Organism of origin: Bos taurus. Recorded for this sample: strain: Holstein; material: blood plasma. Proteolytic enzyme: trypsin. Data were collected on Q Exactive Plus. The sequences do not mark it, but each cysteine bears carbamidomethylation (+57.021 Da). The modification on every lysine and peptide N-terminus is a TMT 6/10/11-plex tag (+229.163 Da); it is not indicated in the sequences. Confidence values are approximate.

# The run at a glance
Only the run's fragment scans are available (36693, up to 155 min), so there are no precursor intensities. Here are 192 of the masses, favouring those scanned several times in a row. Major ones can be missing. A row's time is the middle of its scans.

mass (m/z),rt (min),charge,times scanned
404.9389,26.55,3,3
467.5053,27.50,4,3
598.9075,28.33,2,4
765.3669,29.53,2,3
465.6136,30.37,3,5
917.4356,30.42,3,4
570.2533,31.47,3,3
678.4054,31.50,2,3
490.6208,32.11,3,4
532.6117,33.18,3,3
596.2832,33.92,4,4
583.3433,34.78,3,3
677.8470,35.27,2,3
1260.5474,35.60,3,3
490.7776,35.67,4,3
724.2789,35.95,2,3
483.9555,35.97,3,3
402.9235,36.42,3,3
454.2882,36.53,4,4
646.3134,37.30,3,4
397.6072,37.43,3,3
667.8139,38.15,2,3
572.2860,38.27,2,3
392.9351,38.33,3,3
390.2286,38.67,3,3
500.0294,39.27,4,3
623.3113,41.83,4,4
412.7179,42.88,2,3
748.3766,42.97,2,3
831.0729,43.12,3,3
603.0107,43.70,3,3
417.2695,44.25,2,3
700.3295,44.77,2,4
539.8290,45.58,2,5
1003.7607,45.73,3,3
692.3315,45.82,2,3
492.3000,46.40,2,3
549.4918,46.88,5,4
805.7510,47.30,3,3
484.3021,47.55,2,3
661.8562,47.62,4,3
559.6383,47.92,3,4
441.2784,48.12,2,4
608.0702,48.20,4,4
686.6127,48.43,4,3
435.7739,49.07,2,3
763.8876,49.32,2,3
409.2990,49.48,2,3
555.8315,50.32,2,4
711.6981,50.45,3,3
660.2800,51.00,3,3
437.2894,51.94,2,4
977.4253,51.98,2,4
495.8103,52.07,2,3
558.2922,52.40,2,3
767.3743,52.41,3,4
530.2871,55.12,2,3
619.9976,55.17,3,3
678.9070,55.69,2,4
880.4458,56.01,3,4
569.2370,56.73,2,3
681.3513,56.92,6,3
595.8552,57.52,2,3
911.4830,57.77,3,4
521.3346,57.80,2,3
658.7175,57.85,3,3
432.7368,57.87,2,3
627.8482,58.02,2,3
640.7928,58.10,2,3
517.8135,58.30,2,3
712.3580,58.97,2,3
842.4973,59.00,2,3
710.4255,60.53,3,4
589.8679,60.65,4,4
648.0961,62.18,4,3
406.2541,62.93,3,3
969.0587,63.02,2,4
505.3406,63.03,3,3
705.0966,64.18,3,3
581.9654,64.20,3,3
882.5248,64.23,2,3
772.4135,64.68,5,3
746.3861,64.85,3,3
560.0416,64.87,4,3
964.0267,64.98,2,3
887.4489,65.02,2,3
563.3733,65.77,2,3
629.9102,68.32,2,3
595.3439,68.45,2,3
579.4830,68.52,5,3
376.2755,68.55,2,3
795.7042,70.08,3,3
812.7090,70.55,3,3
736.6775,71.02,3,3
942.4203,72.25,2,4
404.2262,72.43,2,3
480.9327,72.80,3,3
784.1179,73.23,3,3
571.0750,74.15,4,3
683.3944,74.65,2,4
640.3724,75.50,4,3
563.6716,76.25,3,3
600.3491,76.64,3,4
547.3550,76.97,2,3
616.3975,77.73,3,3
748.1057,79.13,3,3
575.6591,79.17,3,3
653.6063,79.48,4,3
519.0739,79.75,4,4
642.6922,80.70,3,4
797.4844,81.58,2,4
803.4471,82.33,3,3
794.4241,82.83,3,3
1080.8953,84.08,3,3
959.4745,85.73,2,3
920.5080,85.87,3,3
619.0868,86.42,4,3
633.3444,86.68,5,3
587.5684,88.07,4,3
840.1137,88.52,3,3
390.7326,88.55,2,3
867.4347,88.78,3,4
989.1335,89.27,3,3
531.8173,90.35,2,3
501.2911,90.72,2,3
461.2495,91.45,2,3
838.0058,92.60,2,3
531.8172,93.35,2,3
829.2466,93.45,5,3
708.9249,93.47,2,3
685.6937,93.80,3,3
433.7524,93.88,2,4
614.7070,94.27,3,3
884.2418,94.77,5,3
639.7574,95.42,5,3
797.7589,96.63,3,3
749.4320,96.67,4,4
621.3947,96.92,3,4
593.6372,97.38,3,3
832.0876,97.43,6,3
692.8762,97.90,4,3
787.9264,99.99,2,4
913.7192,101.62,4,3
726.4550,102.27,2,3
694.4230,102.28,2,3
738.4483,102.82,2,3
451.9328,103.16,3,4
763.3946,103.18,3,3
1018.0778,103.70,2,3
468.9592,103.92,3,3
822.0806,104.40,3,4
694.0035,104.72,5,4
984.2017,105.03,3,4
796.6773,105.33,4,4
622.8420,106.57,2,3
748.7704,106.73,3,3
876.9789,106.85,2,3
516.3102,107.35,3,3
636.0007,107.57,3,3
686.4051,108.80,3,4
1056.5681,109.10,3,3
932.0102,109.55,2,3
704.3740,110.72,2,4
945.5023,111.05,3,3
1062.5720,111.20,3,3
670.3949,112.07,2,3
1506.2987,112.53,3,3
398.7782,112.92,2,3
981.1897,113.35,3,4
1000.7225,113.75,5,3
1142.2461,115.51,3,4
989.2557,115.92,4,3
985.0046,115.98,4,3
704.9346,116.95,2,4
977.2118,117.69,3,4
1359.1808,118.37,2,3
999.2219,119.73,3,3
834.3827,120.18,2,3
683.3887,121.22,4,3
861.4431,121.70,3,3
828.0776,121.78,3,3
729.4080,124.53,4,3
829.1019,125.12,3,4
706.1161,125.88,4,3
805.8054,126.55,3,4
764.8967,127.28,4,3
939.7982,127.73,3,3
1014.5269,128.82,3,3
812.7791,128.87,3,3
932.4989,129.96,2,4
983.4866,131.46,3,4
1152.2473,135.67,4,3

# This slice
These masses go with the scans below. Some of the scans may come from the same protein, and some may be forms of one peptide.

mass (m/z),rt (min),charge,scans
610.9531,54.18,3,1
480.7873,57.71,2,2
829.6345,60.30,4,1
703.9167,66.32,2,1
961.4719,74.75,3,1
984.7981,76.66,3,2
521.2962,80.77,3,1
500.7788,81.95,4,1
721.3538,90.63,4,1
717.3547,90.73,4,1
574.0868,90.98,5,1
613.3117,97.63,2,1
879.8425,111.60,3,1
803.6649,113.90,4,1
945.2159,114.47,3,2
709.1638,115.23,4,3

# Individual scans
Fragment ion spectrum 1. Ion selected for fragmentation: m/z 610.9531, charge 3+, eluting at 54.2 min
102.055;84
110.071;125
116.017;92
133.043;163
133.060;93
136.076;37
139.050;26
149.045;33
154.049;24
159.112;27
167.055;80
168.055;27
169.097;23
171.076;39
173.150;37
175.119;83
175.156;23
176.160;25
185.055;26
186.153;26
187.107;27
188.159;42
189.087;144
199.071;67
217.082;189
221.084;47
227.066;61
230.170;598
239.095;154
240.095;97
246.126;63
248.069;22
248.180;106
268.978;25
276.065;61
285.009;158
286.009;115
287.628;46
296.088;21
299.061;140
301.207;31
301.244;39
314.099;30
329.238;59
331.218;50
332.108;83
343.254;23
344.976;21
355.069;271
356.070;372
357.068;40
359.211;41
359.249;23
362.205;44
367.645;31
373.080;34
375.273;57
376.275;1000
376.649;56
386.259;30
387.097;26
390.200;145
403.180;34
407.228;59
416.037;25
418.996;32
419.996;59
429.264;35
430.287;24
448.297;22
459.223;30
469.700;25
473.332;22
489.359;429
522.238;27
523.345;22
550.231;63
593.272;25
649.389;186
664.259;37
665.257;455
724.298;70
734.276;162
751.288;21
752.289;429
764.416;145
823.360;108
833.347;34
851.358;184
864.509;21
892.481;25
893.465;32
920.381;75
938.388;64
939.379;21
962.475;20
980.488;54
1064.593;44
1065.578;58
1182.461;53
Proposed peptide: CCDSVSEDCIK
Posterior probability: 99%
Annotated peaks:
- y1 +K, 376.275
- y2 +I, 489.359
- y3 +C, 649.389
- y4 +D, 764.416
- y5 +E, 893.465
- y6 +S, 980.488
- b1 +C, 390.200
- b2 +C, 550.231
- b3 +D, 665.257
- b4 +S, 752.289
- b5 +V, 851.358
- b6 +S, 938.388
- b8 +ED, 1182.461
- y1-NH3, 359.249
- y6-H2O, 962.475
- b4-H2O, 734.276
- b5-H2O, 833.347
- b6-H2O, 920.381
- a1, 362.205
- a2, 522.238
- a4, 724.298
- a5, 823.360
- int(SV-CO), 159.112
- int(SV-H2O), 169.097
- int(SV), 187.107
- int(SE-CO), 189.087
- int(SE-H2O), 199.071
- int(SE), 217.082
- int(CD-CO), 248.069
- int(CD), 276.065
- int(SED-H2O), 314.099
- int(SED), 332.108
- int(SVSE), 403.180
- immonium E, 102.055
- immonium C(cam), 133.043
- whole tag, 230.170

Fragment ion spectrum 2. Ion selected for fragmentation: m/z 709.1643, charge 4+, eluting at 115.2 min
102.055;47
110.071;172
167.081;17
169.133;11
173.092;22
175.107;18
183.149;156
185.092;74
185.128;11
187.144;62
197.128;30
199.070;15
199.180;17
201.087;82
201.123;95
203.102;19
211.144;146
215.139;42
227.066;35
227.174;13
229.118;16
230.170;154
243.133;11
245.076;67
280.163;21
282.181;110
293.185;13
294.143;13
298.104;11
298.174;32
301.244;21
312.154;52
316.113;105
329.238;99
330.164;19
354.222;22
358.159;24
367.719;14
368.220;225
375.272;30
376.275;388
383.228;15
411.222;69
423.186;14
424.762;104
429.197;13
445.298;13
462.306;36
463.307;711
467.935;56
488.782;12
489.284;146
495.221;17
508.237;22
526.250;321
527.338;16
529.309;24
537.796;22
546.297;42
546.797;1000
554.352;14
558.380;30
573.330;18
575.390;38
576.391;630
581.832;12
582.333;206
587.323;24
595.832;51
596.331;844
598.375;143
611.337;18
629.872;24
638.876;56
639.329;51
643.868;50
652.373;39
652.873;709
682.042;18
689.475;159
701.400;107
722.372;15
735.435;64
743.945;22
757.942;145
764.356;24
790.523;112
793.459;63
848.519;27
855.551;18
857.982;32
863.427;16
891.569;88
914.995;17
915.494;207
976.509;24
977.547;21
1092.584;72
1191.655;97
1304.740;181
Proposed peptide: VPTAHLEDVLPLAEDITTILSK
Posterior probability: 99%
Annotated peaks:
- y1 +K, 376.275
- y2 +S, 463.307
- y3 +L, 576.391
- y4 +I, 689.475
- y5 +T, 790.523
- y6 +T, 891.569
- b1 +V, 329.238
- b3 +PT, 527.338
- b4 +A, 598.375
- b5 +H, 735.435
- b5²⁺, 368.220
- b6 +L, 848.519
- b6²⁺, 424.762
- b7²⁺ +E, 489.284
- b8 +D, 1092.584
- b8²⁺, 546.797
- b9 +V, 1191.655
- b9²⁺, 596.331
- b10 +L, 1304.740
- b10²⁺, 652.873
- b11²⁺ +P, 701.400
- b12²⁺ +L, 757.942
- b13²⁺ +A, 793.459
- b14²⁺ +E, 857.982
- b15²⁺ +D, 915.494
- y2-H2O, 445.298
- y3-H2O, 558.380
- b8-H2O²⁺, 537.796
- b9-H2O²⁺, 587.323
- b10-H2O²⁺, 643.868
- a1, 301.244
- int(TA), 173.092
- int(TT-CO), 175.107
- int(LP-CO), 183.149
- int(TT-H2O), 185.092
- int(LA), 185.128
- int(IT-CO), 187.144
- int(IT-H2O), 197.128
- int(IL-CO), 199.180
- int(AE), 201.087
- int(LS), 201.123
- int(TT), 203.102
- int(LP), 211.144
- int(IT), 215.139
- int(ED-H2O), 227.066
- int(IL), 227.174
- int(DI), 229.118
- int(LE), 243.133
- int(ED), 245.076
- int(PLA), 282.181
- int(AED-H2O), 298.104
- int(DIT-H2O), 312.154
- int(AED), 316.113
- int(DIT), 330.164
- int(LED), 358.159
- int(PLAE), 411.222
- int(LAED), 429.197
- int(HLED), 495.221
- int(PLAED), 526.250
- immonium E, 102.055
- immonium H, 110.071
- whole tag, 230.170

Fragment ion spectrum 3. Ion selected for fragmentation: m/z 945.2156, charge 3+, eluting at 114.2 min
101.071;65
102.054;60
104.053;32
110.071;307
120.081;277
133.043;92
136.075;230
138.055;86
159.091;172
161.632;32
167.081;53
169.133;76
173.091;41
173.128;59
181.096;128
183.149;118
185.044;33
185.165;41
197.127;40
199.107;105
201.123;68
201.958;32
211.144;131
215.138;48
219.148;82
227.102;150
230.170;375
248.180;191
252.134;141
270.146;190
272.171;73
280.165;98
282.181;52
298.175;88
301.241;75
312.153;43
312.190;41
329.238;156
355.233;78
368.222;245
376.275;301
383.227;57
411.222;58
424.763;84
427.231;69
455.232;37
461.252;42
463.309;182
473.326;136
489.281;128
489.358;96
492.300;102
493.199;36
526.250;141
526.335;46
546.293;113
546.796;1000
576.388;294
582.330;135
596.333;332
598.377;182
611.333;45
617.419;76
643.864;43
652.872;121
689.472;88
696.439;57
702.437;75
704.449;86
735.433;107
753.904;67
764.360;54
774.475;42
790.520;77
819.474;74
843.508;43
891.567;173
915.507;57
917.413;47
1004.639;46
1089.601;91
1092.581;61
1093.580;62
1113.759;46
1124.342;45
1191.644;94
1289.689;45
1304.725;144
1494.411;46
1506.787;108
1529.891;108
The same neutral mass as scan 2, in a different charge state. Shared peaks include scan 2's b10²⁺, b15²⁺, y1, y2, y3, y4, y5 and y6.
Proposed peptide: VPTAHLEDVLPLAEDITTILSK
Posterior probability: 99%
Annotated peaks:
- y1 +K, 376.275
- y2 +S, 463.309
- y3 +L, 576.388
- y4 +I, 689.472
- y5 +T, 790.520
- y6 +T, 891.567
- y7 +I, 1004.639
- y12, 1529.891
- b1 +V, 329.238
- b4 +PTA, 598.377
- b5 +H, 735.433
- b5²⁺, 368.222
- b6²⁺ +L, 424.763
- b7²⁺ +E, 489.281
- b8 +D, 1092.581
- b8²⁺, 546.796
- b9 +V, 1191.644
- b9²⁺, 596.333
- b10 +L, 1304.725
- b10²⁺, 652.872
- b15²⁺, 915.507
- b10-H2O²⁺, 643.864
- a1, 301.241
- int(TA), 173.091
- int(LS-CO), 173.128
- int(PT-H2O), 181.096
- int(LP-CO), 183.149
- int(IT-H2O), 197.127
- int(PT), 199.107
- int(LS), 201.123
- int(LP), 211.144
- int(IT), 215.138
- int(PTA-H2O), 252.134
- int(PTA), 270.146
- int(PLA), 282.181
- int(PLAE), 411.222
- int(PLAED), 526.250
- immonium E, 102.054
- immonium H, 110.071
- whole tag, 230.170
- b8+i, 1093.580

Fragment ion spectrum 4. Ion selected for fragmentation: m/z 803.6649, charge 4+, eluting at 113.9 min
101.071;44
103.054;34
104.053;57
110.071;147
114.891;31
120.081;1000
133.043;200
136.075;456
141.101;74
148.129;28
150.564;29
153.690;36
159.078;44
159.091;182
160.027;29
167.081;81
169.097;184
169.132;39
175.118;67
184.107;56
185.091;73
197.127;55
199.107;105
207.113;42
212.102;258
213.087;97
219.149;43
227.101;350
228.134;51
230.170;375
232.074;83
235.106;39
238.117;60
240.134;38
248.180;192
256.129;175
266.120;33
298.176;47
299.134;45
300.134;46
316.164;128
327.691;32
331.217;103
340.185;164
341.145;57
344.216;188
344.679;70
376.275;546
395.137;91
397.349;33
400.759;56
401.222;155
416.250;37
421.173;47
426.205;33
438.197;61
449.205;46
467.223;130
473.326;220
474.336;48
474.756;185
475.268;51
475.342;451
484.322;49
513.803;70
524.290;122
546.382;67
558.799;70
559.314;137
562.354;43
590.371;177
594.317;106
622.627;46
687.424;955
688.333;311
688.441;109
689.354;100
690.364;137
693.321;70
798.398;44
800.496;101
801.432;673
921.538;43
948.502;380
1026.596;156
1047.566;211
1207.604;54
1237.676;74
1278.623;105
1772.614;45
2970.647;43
Proposed peptide: TPMEIFVCAYFMPASPNPELPDVK
Posterior probability: 99%
Annotated peaks:
- y1 +K, 376.275
- y2 +V, 475.342
- y3 +D, 590.371
- y4 +P, 687.424
- y4²⁺, 344.216
- y5 +L, 800.496
- y5²⁺, 400.759
- y7 +PE, 1026.596
- y7²⁺, 513.803
- y9 +PN, 1237.676
- b1 +T, 331.217
- b3 +PM, 559.314
- b5 +EI, 801.432
- b6 +F, 948.502
- b7 +V, 1047.566
- b8 +C, 1207.604
- b9 +A, 1278.623
- int(PA-CO), 141.101
- int(SP-H2O), 167.081
- int(PA), 169.097
- int(PN-CO), 184.107
- int(SP), 185.091
- int(PE-CO), 199.107
- int(AY-CO), 207.113
- int(PN), 212.102
- int(PD), 213.087
- int(PE), 227.101
- int(CA), 232.074
- int(AY), 235.106
- int(PAS-H2O), 238.117
- int(PAS), 256.129
- int(SPN), 299.134
- int(MPA), 300.134
- int(PEL), 340.185
- int(NPE), 341.145
- int(CAY), 395.137
- int(PNPE), 438.197
- int(PASPN), 467.223
- immonium M, 104.053
- immonium F, 120.081
- immonium C(cam), 133.043
- immonium Y, 136.075
- whole tag, 230.170

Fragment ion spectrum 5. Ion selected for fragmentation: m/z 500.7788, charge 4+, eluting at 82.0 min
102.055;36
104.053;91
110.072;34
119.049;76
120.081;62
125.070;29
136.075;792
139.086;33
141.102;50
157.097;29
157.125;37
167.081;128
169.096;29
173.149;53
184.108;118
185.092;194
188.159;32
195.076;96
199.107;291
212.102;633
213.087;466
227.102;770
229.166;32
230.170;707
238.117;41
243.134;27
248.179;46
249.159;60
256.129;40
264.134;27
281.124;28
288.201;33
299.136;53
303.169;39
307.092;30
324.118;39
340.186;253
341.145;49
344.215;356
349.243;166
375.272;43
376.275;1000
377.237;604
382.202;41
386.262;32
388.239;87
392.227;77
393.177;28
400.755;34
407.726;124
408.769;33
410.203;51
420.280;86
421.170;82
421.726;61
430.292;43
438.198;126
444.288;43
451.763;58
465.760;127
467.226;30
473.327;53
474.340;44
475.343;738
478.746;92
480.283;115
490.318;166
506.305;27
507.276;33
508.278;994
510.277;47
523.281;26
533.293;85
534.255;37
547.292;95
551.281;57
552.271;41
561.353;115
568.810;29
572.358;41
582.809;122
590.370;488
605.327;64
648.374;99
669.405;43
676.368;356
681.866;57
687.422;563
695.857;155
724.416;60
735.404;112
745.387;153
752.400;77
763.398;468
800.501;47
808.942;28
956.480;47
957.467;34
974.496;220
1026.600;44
Against scan 4, the neutral mass is about 1211.54 Da lighter. Shared peaks include scan 4's y1, y2, y3, y4, y4²⁺, y5, y5²⁺ and y7.
Proposed peptide: FMPASPNPELPDVK
Posterior probability: 99%
Annotated peaks:
- y1 +K, 376.275
- y2 +V, 475.343
- y3 +D, 590.370
- y4 +P, 687.422
- y4²⁺, 344.215
- y5 +L, 800.501
- y5²⁺, 400.755
- y7 +PE, 1026.600
- b1 +F, 377.237
- b2 +M, 508.278
- b3 +P, 605.327
- b4 +A, 676.368
- b5 +S, 763.398
- b7 +PN, 974.496
- y3-H2O, 572.358
- y4-H2O, 669.405
- b5-H2O, 745.387
- b7-H2O, 956.480
- b7-NH3, 957.467
- a1, 349.243
- a2, 480.283
- a4, 648.374
- a5, 735.404
- int(PA-CO), 141.102
- int(SP-CO), 157.097
- int(SP-H2O), 167.081
- int(PA), 169.096
- int(PN-CO), 184.108
- int(SP), 185.092
- int(PE-CO), 199.107
- int(PN), 212.102
- int(PD), 213.087
- int(PE), 227.102
- int(PAS-H2O), 238.117
- int(EL), 243.134
- int(PAS), 256.129
- int(SPN-H2O), 281.124
- int(SPN), 299.136
- int(PEL), 340.186
- int(NPE), 341.145
- int(PNPE), 438.198
- int(PASPN), 467.226
- int(PNPEL), 551.281
- immonium E, 102.055
- immonium M, 104.053
- immonium F, 120.081
- whole tag, 230.170

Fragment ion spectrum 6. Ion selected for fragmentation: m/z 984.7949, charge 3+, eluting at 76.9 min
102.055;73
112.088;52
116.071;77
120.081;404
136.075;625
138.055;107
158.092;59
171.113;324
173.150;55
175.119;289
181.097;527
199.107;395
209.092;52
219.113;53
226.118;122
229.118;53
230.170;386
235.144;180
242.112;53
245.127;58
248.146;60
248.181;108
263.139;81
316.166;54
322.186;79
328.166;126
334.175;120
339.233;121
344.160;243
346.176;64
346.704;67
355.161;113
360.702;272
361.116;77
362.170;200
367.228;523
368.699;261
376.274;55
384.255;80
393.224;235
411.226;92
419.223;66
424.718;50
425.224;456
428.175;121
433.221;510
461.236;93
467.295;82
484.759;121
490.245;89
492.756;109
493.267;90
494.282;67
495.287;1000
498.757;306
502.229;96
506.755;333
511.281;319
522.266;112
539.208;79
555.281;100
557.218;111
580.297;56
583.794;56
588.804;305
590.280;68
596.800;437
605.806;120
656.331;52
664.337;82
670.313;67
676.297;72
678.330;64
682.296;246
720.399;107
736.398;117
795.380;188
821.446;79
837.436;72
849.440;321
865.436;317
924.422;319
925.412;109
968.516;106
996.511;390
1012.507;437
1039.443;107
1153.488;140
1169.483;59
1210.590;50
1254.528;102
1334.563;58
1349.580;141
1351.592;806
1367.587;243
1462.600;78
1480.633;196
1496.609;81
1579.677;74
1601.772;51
Proposed peptide: HQPQEFP[Oxidation]TYVEPTNDEICEAFR
Posterior probability: 55%
Not ruled out: HQP[Oxidation]QEFPTYVEPTNDEICEAFR, 20%
Annotated peaks, taking the likeliest candidate:
- y1 +R, 175.119
- y2 +F, 322.186
- y3 +A, 393.224
- y4 +E, 522.266
- y5 +C, 682.296
- y6 +I, 795.380
- y7 +E, 924.422
- y8 +D, 1039.443
- y9 +N, 1153.488
- y10 +T, 1254.528
- y11 +P, 1351.592
- y11²⁺, 676.297
- y12 +E, 1480.633
- b1 +H, 367.228
- b2 +Q, 495.287
- b2²⁺, 248.146
- b4 +PQ, 720.399
- b4²⁺, 360.702
- b5 +E, 849.440
- b5²⁺, 425.224
- b6 +F, 996.511
- b6²⁺, 498.757
- b7²⁺ +P[Oxidation], 555.281
- b8²⁺ +T, 605.806
- b11 +YVE, 1601.772
- y1-NH3, 158.092
- y11-NH3, 1334.563
- b6-NH3²⁺, 490.245
- b8-H2O²⁺, 596.800
- b9-H2O²⁺, 678.330
- a1, 339.233
- a2, 467.295
- a5, 821.446
- a6, 968.516
- int(PT-CO), 171.113
- int(PT-H2O), 181.097
- int(PT), 199.107
- int(AF), 219.113
- int(QP), 226.118
- int(VE), 229.118
- int(YV-CO), 235.144
- int(YV), 263.139
- int(FP[Oxidation]T-H2O), 344.160
- int(PQE), 355.161
- int(CEA), 361.116
- int(FP[Oxidation]T), 362.170
- int(PTND), 428.175
- int(PQEF), 502.229
- int(PTNDE), 557.218
- immonium E, 102.055
- immonium R-NH3, 112.088
- immonium F, 120.081
- immonium Y, 136.075
- whole tag, 230.170

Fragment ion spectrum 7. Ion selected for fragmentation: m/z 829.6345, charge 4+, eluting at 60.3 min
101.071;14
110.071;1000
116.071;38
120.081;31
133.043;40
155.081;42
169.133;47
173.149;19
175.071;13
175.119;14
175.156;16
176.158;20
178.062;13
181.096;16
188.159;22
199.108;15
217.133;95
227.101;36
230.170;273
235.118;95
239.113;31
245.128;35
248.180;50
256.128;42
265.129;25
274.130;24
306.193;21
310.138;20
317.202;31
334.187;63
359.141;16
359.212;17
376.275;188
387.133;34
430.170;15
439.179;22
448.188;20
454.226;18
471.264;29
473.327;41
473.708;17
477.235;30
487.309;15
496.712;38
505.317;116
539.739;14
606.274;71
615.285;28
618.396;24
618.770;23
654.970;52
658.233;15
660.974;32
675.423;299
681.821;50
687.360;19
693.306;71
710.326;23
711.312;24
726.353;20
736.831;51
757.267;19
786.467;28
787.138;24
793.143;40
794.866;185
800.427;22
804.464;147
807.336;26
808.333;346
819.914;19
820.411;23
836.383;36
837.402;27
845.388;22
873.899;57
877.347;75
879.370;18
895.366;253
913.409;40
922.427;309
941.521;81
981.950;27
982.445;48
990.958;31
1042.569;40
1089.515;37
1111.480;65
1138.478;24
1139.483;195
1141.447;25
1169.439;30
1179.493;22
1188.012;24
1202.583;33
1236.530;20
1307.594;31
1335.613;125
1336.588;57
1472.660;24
Proposed peptide: SCESN[Deamidated]SPFPVHPGTPECCTHEGLEK
Posterior probability: 99%
Annotated peaks:
- y1 +K, 376.275
- y2 +E, 505.317
- y3 +L, 618.396
- y4 +G, 675.423
- y5 +E, 804.464
- y6 +H, 941.521
- y6²⁺, 471.264
- y7 +T, 1042.569
- y9²⁺ +CC, 681.821
- y11²⁺ +PE, 794.866
- y12²⁺ +T, 845.388
- y13²⁺ +G, 873.899
- y14²⁺ +P, 922.427
- y14³⁺, 615.285
- y15²⁺ +H, 990.958
- y15³⁺, 660.974
- y17³⁺ +PV, 726.353
- b1 +S, 317.202
- b2 +C, 477.235
- b3 +E, 606.274
- b4 +S, 693.306
- b5 +N[Deamidated], 808.333
- b6 +S, 895.366
- b8 +PF, 1139.483
- b9 +P, 1236.530
- b10 +V, 1335.613
- b11 +H, 1472.660
- b11²⁺, 736.831
- b19²⁺, 1188.012
- y2-H2O, 487.309
- y12-H2O²⁺, 836.383
- y14-H2O²⁺, 913.409
- y15-H2O²⁺, 981.950
- y15-NH3²⁺, 982.445
- b6-H2O, 877.347
- b19-NH3²⁺, 1179.493
- int(PG), 155.081
- int(TP-H2O), 181.096
- int(TP), 199.108
- int(PF-CO), 217.133
- int(PE), 227.101
- int(HP), 235.118
- int(TH), 239.113
- int(PF), 245.128
- int(PGT), 256.128
- int(PVH), 334.187
- int(PEC), 387.133
- immonium H, 110.071
- immonium F, 120.081
- immonium C(cam), 133.043
- whole tag, 230.170

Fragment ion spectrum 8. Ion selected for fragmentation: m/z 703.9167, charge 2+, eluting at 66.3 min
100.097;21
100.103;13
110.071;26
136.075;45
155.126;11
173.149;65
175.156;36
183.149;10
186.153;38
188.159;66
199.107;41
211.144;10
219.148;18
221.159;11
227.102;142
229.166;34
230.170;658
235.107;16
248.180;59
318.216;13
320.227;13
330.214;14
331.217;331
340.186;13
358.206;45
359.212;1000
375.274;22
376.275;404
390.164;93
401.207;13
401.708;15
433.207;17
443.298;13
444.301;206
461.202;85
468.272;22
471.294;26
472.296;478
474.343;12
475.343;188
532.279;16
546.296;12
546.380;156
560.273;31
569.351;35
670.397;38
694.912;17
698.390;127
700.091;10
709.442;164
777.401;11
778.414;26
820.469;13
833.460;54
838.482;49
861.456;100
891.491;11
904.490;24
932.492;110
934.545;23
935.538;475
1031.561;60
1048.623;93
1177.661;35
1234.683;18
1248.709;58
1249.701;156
Proposed peptide: ELPEYAVK
Posterior probability: 99%
Annotated peaks:
- y1 +K, 376.275
- y2 +V, 475.343
- y3 +A, 546.380
- y4 +Y, 709.442
- y5 +E, 838.482
- y6 +P, 935.538
- y6²⁺, 468.272
- y7 +L, 1048.623
- b1 +E, 359.212
- b2 +L, 472.296
- b3 +P, 569.351
- b4 +E, 698.390
- b5 +Y, 861.456
- b6 +A, 932.492
- b7 +V, 1031.561
- y5-H2O, 820.469
- a1, 331.217
- a2, 444.301
- a4, 670.397
- a5, 833.460
- a6, 904.490
- prec-H2O²⁺, 694.912
- int(LP-CO), 183.149
- int(PE-CO), 199.107
- int(LP), 211.144
- int(PE), 227.102
- int(YA), 235.107
- int(LPE), 340.186
- int(PEY), 390.164
- int(PEYA), 461.202
- int(PEYAV), 560.273
- immonium Y, 136.075
- whole tag, 230.170

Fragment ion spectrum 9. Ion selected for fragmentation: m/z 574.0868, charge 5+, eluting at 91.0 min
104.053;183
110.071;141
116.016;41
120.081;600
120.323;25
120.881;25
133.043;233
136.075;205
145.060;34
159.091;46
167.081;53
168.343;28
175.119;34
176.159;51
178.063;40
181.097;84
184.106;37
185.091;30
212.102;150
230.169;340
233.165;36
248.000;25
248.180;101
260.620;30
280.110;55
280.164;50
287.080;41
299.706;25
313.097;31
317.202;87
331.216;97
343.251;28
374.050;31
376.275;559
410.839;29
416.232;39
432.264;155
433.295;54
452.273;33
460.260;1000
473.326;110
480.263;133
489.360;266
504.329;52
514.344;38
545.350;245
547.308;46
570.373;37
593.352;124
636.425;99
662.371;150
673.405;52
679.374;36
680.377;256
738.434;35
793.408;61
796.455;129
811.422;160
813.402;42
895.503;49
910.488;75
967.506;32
Proposed peptide: SYLSMVGSCCTSPNPTVCFLK
Posterior probability: 99%
Annotated peaks:
- y1 +K, 376.275
- y2 +L, 489.360
- y3 +F, 636.425
- y4 +C, 796.455
- y7²⁺ +PTV, 547.308
- b1 +S, 317.202
- b2 +Y, 480.263
- b3 +L, 593.352
- b4 +S, 680.377
- b5 +M, 811.422
- b6 +V, 910.488
- b7 +G, 967.506
- b4-H2O, 662.371
- b5-H2O, 793.408
- a2, 452.273
- int(GS), 145.060
- int(SP-H2O), 167.081
- int(PN-CO), 184.106
- int(SP), 185.091
- int(PN), 212.102
- immonium M, 104.053
- immonium F, 120.081
- immonium C(cam), 133.043
- immonium Y, 136.075
- whole tag, 230.169

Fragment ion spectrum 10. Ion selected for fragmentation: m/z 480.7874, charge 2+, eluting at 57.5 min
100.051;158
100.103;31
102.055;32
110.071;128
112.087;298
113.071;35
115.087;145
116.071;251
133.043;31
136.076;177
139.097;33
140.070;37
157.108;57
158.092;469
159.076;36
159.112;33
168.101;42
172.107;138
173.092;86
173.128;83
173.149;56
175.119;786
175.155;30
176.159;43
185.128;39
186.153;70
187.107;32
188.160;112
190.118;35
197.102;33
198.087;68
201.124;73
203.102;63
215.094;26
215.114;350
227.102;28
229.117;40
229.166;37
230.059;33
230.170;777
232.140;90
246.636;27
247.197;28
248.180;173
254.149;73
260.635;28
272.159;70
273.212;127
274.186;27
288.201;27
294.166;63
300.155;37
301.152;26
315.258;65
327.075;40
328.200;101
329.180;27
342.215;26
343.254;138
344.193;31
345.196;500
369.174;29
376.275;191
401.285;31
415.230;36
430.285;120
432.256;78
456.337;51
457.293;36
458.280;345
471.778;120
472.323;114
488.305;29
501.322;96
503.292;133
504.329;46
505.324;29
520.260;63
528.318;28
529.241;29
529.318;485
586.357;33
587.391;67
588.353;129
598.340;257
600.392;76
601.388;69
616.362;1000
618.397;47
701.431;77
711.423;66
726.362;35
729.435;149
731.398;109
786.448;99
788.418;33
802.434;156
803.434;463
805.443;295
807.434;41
Proposed peptide: DLASLGR
Posterior probability: 95%
Annotated peaks:
- y1 +R, 175.119
- y2 +G, 232.140
- y4 +SL, 432.256
- y5 +A, 503.292
- b1 +D, 345.196
- b2 +L, 458.280
- b3 +A, 529.318
- b5 +SL, 729.435
- b6 +G, 786.448
- y1-H2O, 157.108
- y1-NH3, 158.092
- y2-NH3, 215.114
- y3-NH3, 328.200
- y4-NH3, 415.230
- b4-H2O, 598.340
- b5-H2O, 711.423
- a2, 430.285
- a3, 501.322
- prec-H2O²⁺, 471.778
- int(AS), 159.076
- int(SL-CO), 173.128
- int(LA), 185.128
- int(SL), 201.124
- int(LAS-H2O), 254.149
- int(LAS), 272.159
- int(ASLG), 329.180
- immonium R-NH3, 112.087
- whole tag, 230.170

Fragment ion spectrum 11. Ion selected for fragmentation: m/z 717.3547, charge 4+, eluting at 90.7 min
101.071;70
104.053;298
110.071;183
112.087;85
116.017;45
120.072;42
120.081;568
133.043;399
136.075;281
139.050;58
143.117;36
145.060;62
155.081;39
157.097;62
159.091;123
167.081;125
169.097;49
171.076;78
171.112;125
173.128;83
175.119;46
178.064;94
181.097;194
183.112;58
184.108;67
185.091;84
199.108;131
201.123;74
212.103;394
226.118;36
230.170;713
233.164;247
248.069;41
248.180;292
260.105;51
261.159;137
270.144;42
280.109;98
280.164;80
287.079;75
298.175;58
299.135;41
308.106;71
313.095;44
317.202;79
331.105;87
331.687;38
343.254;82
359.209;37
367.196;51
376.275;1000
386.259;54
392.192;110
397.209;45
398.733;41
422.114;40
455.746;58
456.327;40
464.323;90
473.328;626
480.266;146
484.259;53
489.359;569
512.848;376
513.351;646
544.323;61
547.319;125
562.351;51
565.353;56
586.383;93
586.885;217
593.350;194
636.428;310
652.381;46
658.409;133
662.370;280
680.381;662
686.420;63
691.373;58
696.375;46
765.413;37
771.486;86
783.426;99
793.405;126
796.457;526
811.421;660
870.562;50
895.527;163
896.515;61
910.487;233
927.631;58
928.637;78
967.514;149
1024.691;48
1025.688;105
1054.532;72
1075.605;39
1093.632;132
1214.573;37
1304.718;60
The same neutral mass as scan 9, at another charge and at about the same time. The peaks in common include that scan's b5, b6, b7, y1, y2, y3, y4 and y7²⁺.
Proposed peptide: SYLSMVGSCCTSPNPTVCFLK
Posterior probability: 99%
Annotated peaks:
- y1 +K, 376.275
- y2 +L, 489.359
- y3 +F, 636.428
- y4 +C, 796.457
- y4²⁺, 398.733
- y5 +V, 895.527
- y7 +PT, 1093.632
- y7²⁺, 547.319
- y9 +PN, 1304.718
- y10²⁺ +S, 696.375
- b1 +S, 317.202
- b2 +Y, 480.266
- b3 +L, 593.350
- b4 +S, 680.381
- b5 +M, 811.421
- b6 +V, 910.487
- b7 +G, 967.514
- b9 +SC, 1214.573
- b4-H2O, 662.370
- b5-H2O, 793.405
- a3, 565.353
- a4, 652.381
- a5, 783.426
- int(GS), 145.060
- int(VG), 157.097
- int(SP-H2O), 167.081
- int(PT-CO), 171.112
- int(LS-CO), 173.128
- int(PT-H2O), 181.097
- int(LS-H2O), 183.112
- int(PN-CO), 184.108
- int(SP), 185.091
- int(PT), 199.108
- int(LS), 201.123
- int(PN), 212.103
- int(FL-CO), 233.164
- int(SC), 248.069
- int(VC), 260.105
- int(FL), 261.159
- int(CF-CO), 280.109
- int(PTV-H2O), 280.164
- int(PTV), 298.175
- int(SPN), 299.135
- int(CF), 308.106
- int(CCT), 422.114
- immonium M, 104.053
- immonium F, 120.081
- immonium C(cam), 133.043
- immonium Y, 136.075
- whole tag, 230.170

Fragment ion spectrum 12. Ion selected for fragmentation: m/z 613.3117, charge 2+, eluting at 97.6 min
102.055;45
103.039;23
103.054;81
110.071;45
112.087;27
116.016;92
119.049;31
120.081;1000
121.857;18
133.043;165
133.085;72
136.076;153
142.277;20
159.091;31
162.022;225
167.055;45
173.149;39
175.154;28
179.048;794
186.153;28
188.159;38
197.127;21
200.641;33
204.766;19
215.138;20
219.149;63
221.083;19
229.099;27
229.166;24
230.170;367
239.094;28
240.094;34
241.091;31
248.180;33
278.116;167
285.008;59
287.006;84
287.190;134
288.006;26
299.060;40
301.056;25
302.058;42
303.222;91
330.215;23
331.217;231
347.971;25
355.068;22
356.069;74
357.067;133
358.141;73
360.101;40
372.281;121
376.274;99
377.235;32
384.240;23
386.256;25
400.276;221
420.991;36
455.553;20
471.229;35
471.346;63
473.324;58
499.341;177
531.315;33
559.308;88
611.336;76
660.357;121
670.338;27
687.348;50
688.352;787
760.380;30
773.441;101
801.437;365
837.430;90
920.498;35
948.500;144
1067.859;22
Compared with scan 4, the neutral mass is about 1986.02 Da lighter. The peaks in common include that scan's b1, b3, b5 and b6.
Proposed peptide: TPMEIFVC
Posterior probability: 98%
Annotated peaks:
- y1 +C, 179.048
- y2 +V, 278.116
- b1 +T, 331.217
- b3 +PM, 559.308
- b4 +E, 688.352
- b5 +I, 801.437
- b6 +F, 948.500
- b4-H2O, 670.338
- a1, 303.222
- a2, 400.276
- a3, 531.315
- a4, 660.357
- a5, 773.441
- int(PM), 229.099
- int(PME), 358.141
- int(PMEI), 471.229
- immonium E, 102.055
- immonium F, 120.081
- immonium C(cam), 133.043
- whole tag, 230.170

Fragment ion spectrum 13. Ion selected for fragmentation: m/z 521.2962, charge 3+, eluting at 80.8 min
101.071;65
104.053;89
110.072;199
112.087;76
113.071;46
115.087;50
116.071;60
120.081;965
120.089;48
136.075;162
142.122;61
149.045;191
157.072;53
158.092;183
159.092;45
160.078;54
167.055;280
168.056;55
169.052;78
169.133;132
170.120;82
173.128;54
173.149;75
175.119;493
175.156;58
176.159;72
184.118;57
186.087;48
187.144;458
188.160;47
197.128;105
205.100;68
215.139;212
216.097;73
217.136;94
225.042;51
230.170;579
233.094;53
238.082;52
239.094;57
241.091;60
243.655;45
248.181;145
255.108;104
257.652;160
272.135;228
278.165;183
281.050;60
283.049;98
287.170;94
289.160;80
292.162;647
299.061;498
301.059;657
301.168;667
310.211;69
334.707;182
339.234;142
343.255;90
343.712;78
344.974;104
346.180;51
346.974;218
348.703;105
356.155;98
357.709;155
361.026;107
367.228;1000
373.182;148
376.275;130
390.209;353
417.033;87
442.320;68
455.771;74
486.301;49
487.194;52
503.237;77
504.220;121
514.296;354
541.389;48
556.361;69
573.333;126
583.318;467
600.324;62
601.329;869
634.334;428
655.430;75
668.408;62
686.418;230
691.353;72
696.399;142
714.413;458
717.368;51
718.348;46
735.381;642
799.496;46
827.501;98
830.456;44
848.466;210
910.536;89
Proposed peptide: HFSLLTIMTNR
Posterior probability: 99%
Annotated peaks:
- y1 +R, 175.119
- y2 +N, 289.160
- y3 +T, 390.209
- y5 +IM, 634.334
- y6 +T, 735.381
- y7 +L, 848.466
- b1 +H, 367.228
- b1²⁺, 184.118
- b2 +F, 514.296
- b2²⁺, 257.652
- b3 +S, 601.329
- b3²⁺, 301.168
- b4 +L, 714.413
- b4²⁺, 357.709
- b5 +L, 827.501
- y1-NH3, 158.092
- y2-NH3, 272.135
- y3-NH3, 373.182
- y4-H2O, 503.237
- y4-NH3, 504.220
- y6-H2O, 717.368
- y6-NH3, 718.348
- y7-H2O, 830.456
- b3-H2O, 583.318
- b3-H2O²⁺, 292.162
- b4-H2O, 696.399
- b4-H2O²⁺, 348.703
- b6-H2O, 910.536
- b6-H2O²⁺, 455.771
- a1, 339.234
- a2, 486.301
- a3, 573.333
- a4, 686.418
- a5, 799.496
- int(LT-CO), 187.144
- int(LT-H2O), 197.128
- int(MT-CO), 205.100
- int(LT), 215.139
- int(TN), 216.097
- int(MT), 233.094
- int(TIM), 346.180
- immonium M, 104.053
- immonium H, 110.072
- immonium R-NH3, 112.087
- immonium F, 120.081
- whole tag, 230.170

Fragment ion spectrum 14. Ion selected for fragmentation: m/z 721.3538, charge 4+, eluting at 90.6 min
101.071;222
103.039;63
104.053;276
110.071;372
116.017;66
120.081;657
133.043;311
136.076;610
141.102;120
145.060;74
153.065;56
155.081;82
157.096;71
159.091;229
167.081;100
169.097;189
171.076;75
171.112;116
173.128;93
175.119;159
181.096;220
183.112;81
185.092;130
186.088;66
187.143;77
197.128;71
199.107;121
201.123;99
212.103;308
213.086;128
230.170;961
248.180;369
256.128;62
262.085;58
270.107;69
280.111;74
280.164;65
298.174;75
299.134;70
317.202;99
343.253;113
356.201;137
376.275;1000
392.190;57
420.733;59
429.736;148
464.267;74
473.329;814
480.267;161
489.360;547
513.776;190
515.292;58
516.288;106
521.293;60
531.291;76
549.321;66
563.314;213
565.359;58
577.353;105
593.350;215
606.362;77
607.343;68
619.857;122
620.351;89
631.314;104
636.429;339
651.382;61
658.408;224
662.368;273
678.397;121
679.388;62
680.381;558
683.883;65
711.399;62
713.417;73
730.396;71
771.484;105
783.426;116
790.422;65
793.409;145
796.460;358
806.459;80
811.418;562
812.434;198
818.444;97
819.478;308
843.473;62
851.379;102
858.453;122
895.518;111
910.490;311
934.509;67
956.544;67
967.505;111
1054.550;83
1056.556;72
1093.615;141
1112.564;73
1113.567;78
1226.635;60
Relative to scan 9, this peptide measures about 15.99 Da heavier. Shared peaks include that scan's b4, b5, b6, b7, y1, y2, y3 and y4.
Proposed peptide: SYLSMVGSCCTSP[Oxidation]NPTVCFLK
Posterior probability: 80%
Not ruled out: SYLSMVGSCCTSPNP[Oxidation]TVCFLK, 15%
Annotated peaks, taking the likeliest candidate:
- y1 +K, 376.275
- y2 +L, 489.360
- y3 +F, 636.429
- y4 +C, 796.460
- y5 +V, 895.518
- y7 +PT, 1093.615
- b1 +S, 317.202
- b2 +Y, 480.267
- b3 +L, 593.350
- b4 +S, 680.381
- b5 +M, 811.418
- b6 +V, 910.490
- b7 +G, 967.505
- b8 +S, 1054.550
- b4-H2O, 662.368
- b5-H2O, 793.409
- a3, 565.359
- a5, 783.426
- int(PTV-H2O), 280.164
- int(PTV), 298.174
- immonium M, 104.053
- immonium F, 120.081
- immonium C(cam), 133.043
- immonium Y, 136.076
- whole tag, 230.170

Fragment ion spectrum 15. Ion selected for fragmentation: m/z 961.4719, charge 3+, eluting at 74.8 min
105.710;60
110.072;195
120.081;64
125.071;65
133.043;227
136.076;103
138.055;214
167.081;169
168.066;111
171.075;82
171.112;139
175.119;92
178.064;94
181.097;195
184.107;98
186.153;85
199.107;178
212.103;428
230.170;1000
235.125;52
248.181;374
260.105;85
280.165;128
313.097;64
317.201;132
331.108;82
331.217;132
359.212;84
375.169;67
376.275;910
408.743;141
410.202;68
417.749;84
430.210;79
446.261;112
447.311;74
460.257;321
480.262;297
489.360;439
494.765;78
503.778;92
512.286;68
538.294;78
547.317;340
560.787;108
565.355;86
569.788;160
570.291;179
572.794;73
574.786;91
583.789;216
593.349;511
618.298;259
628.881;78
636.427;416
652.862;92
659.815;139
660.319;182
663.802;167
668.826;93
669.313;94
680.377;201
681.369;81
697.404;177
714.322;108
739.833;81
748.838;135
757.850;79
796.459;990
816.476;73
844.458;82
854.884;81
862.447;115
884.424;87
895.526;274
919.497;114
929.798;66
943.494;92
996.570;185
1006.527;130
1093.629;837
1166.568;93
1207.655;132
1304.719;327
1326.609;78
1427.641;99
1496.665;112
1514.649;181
Against scan 9, this peptide measures about 16.00 Da heavier. Recurring here: scan 9's b2, b3, b4, y1, y2, y3, y4 and y7²⁺.
Proposed peptide: SYLSM[Oxidation]VGSCCTSPNPTVCFLK
Posterior probability: 99%
Annotated peaks:
- y1 +K, 376.275
- y2 +L, 489.360
- y3 +F, 636.427
- y4 +C, 796.459
- y5 +V, 895.526
- y6 +T, 996.570
- y7 +P, 1093.629
- y7²⁺, 547.317
- y8 +N, 1207.655
- y9 +P, 1304.719
- y9²⁺, 652.862
- b1 +S, 317.201
- b2 +Y, 480.262
- b3 +L, 593.349
- b4 +S, 680.377
- b9-CH4SO, 1166.568
- b11-CH4SO, 1427.641
- a3, 565.355
- int(PNPT), 410.202
- immonium F, 120.081
- immonium C(cam), 133.043
- immonium Y, 136.076
- whole tag, 230.170

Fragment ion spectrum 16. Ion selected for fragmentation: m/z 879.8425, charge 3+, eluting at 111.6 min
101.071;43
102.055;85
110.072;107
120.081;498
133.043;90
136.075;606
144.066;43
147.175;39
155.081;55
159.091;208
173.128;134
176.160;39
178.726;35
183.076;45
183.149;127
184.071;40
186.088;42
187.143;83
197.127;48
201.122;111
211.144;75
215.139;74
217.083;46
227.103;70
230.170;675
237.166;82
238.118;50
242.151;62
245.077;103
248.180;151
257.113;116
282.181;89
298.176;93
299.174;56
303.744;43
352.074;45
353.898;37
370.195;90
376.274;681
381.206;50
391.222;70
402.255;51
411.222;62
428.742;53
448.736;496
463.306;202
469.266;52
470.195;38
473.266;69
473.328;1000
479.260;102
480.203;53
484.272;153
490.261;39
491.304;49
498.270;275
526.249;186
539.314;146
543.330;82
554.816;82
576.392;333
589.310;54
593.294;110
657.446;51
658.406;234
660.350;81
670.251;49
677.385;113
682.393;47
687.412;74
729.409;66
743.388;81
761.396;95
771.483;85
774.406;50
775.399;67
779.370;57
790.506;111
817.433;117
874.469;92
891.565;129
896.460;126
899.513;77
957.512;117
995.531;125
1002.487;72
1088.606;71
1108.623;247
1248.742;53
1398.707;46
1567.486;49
Relative to scan 3, this peptide measures about 196.12 Da lighter. Shared peaks include that scan's y1, y2, y3 and y6. Moved by the same mass, divided by the ion's charge: scan 3's b4 to 402.255 (b2 here), b5 to 539.314 (b3 here), b7²⁺ to 391.222 (b5²⁺ here), b8 to 896.460 (b6 here), b8²⁺ to 448.736 (b6²⁺ here).
Proposed peptide: TAHLEDVLPLAEDITTILSK
Posterior probability: 99%
Annotated peaks:
- y1 +K, 376.274
- y2 +S, 463.306
- y3 +L, 576.392
- y6 +TTI, 891.565
- b2 +TA, 402.255
- b3 +H, 539.314
- b5²⁺ +LE, 391.222
- b6 +D, 896.460
- b6²⁺, 448.736
- b7 +V, 995.531
- b7²⁺, 498.270
- b8 +L, 1108.623
- b8²⁺, 554.816
- b13²⁺, 817.433
- int(PLA), 282.181
- int(PLAE), 411.222
- int(PLAED), 526.249
- immonium E, 102.055
- immonium H, 110.072
- whole tag, 230.170

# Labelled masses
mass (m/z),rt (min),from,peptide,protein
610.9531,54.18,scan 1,CCDSVSEDCIK,GC
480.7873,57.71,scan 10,DLASLGR,GC
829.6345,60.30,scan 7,SCESN[Deamidated]SPFPVHPGTPECCTHEGLEK,GC
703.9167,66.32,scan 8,ELPEYAVK,GC
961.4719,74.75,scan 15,SYLSM[Oxidation]VGSCCTSPNPTVCFLK,GC
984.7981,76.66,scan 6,HQPQEFP[Oxidation]TYVEPTNDEICEAFR (uncertain),"GC, if the peptide is right"
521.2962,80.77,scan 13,HFSLLTIMTNR,GC
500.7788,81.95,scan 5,FMPASPNPELPDVK,GC
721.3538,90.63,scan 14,SYLSMVGSCCTSP[Oxidation]NPTVCFLK (site uncertain),GC
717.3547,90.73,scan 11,SYLSMVGSCCTSPNPTVCFLK,GC
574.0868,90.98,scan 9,SYLSMVGSCCTSPNPTVCFLK,GC
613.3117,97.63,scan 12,TPMEIFVC,GC
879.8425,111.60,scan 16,TAHLEDVLPLAEDITTILSK,GC
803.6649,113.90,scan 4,TPMEIFVCAYFMPASPNPELPDVK,GC
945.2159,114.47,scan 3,VPTAHLEDVLPLAEDITTILSK,GC
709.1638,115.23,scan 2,VPTAHLEDVLPLAEDITTILSK,GC

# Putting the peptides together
- Scans 1, 2, 3, 4, 5, 7, 8, 9, 10, 11, 12, 13, 14, 15 and 16: 11 peptides of Vitamin D-binding protein (GC, Q3MHN5). These scans cover residues 31-37, 95-119, 181-201, 208-218, 243-283 and 303-326 of its 474 residues. Scan 6 may belong here too.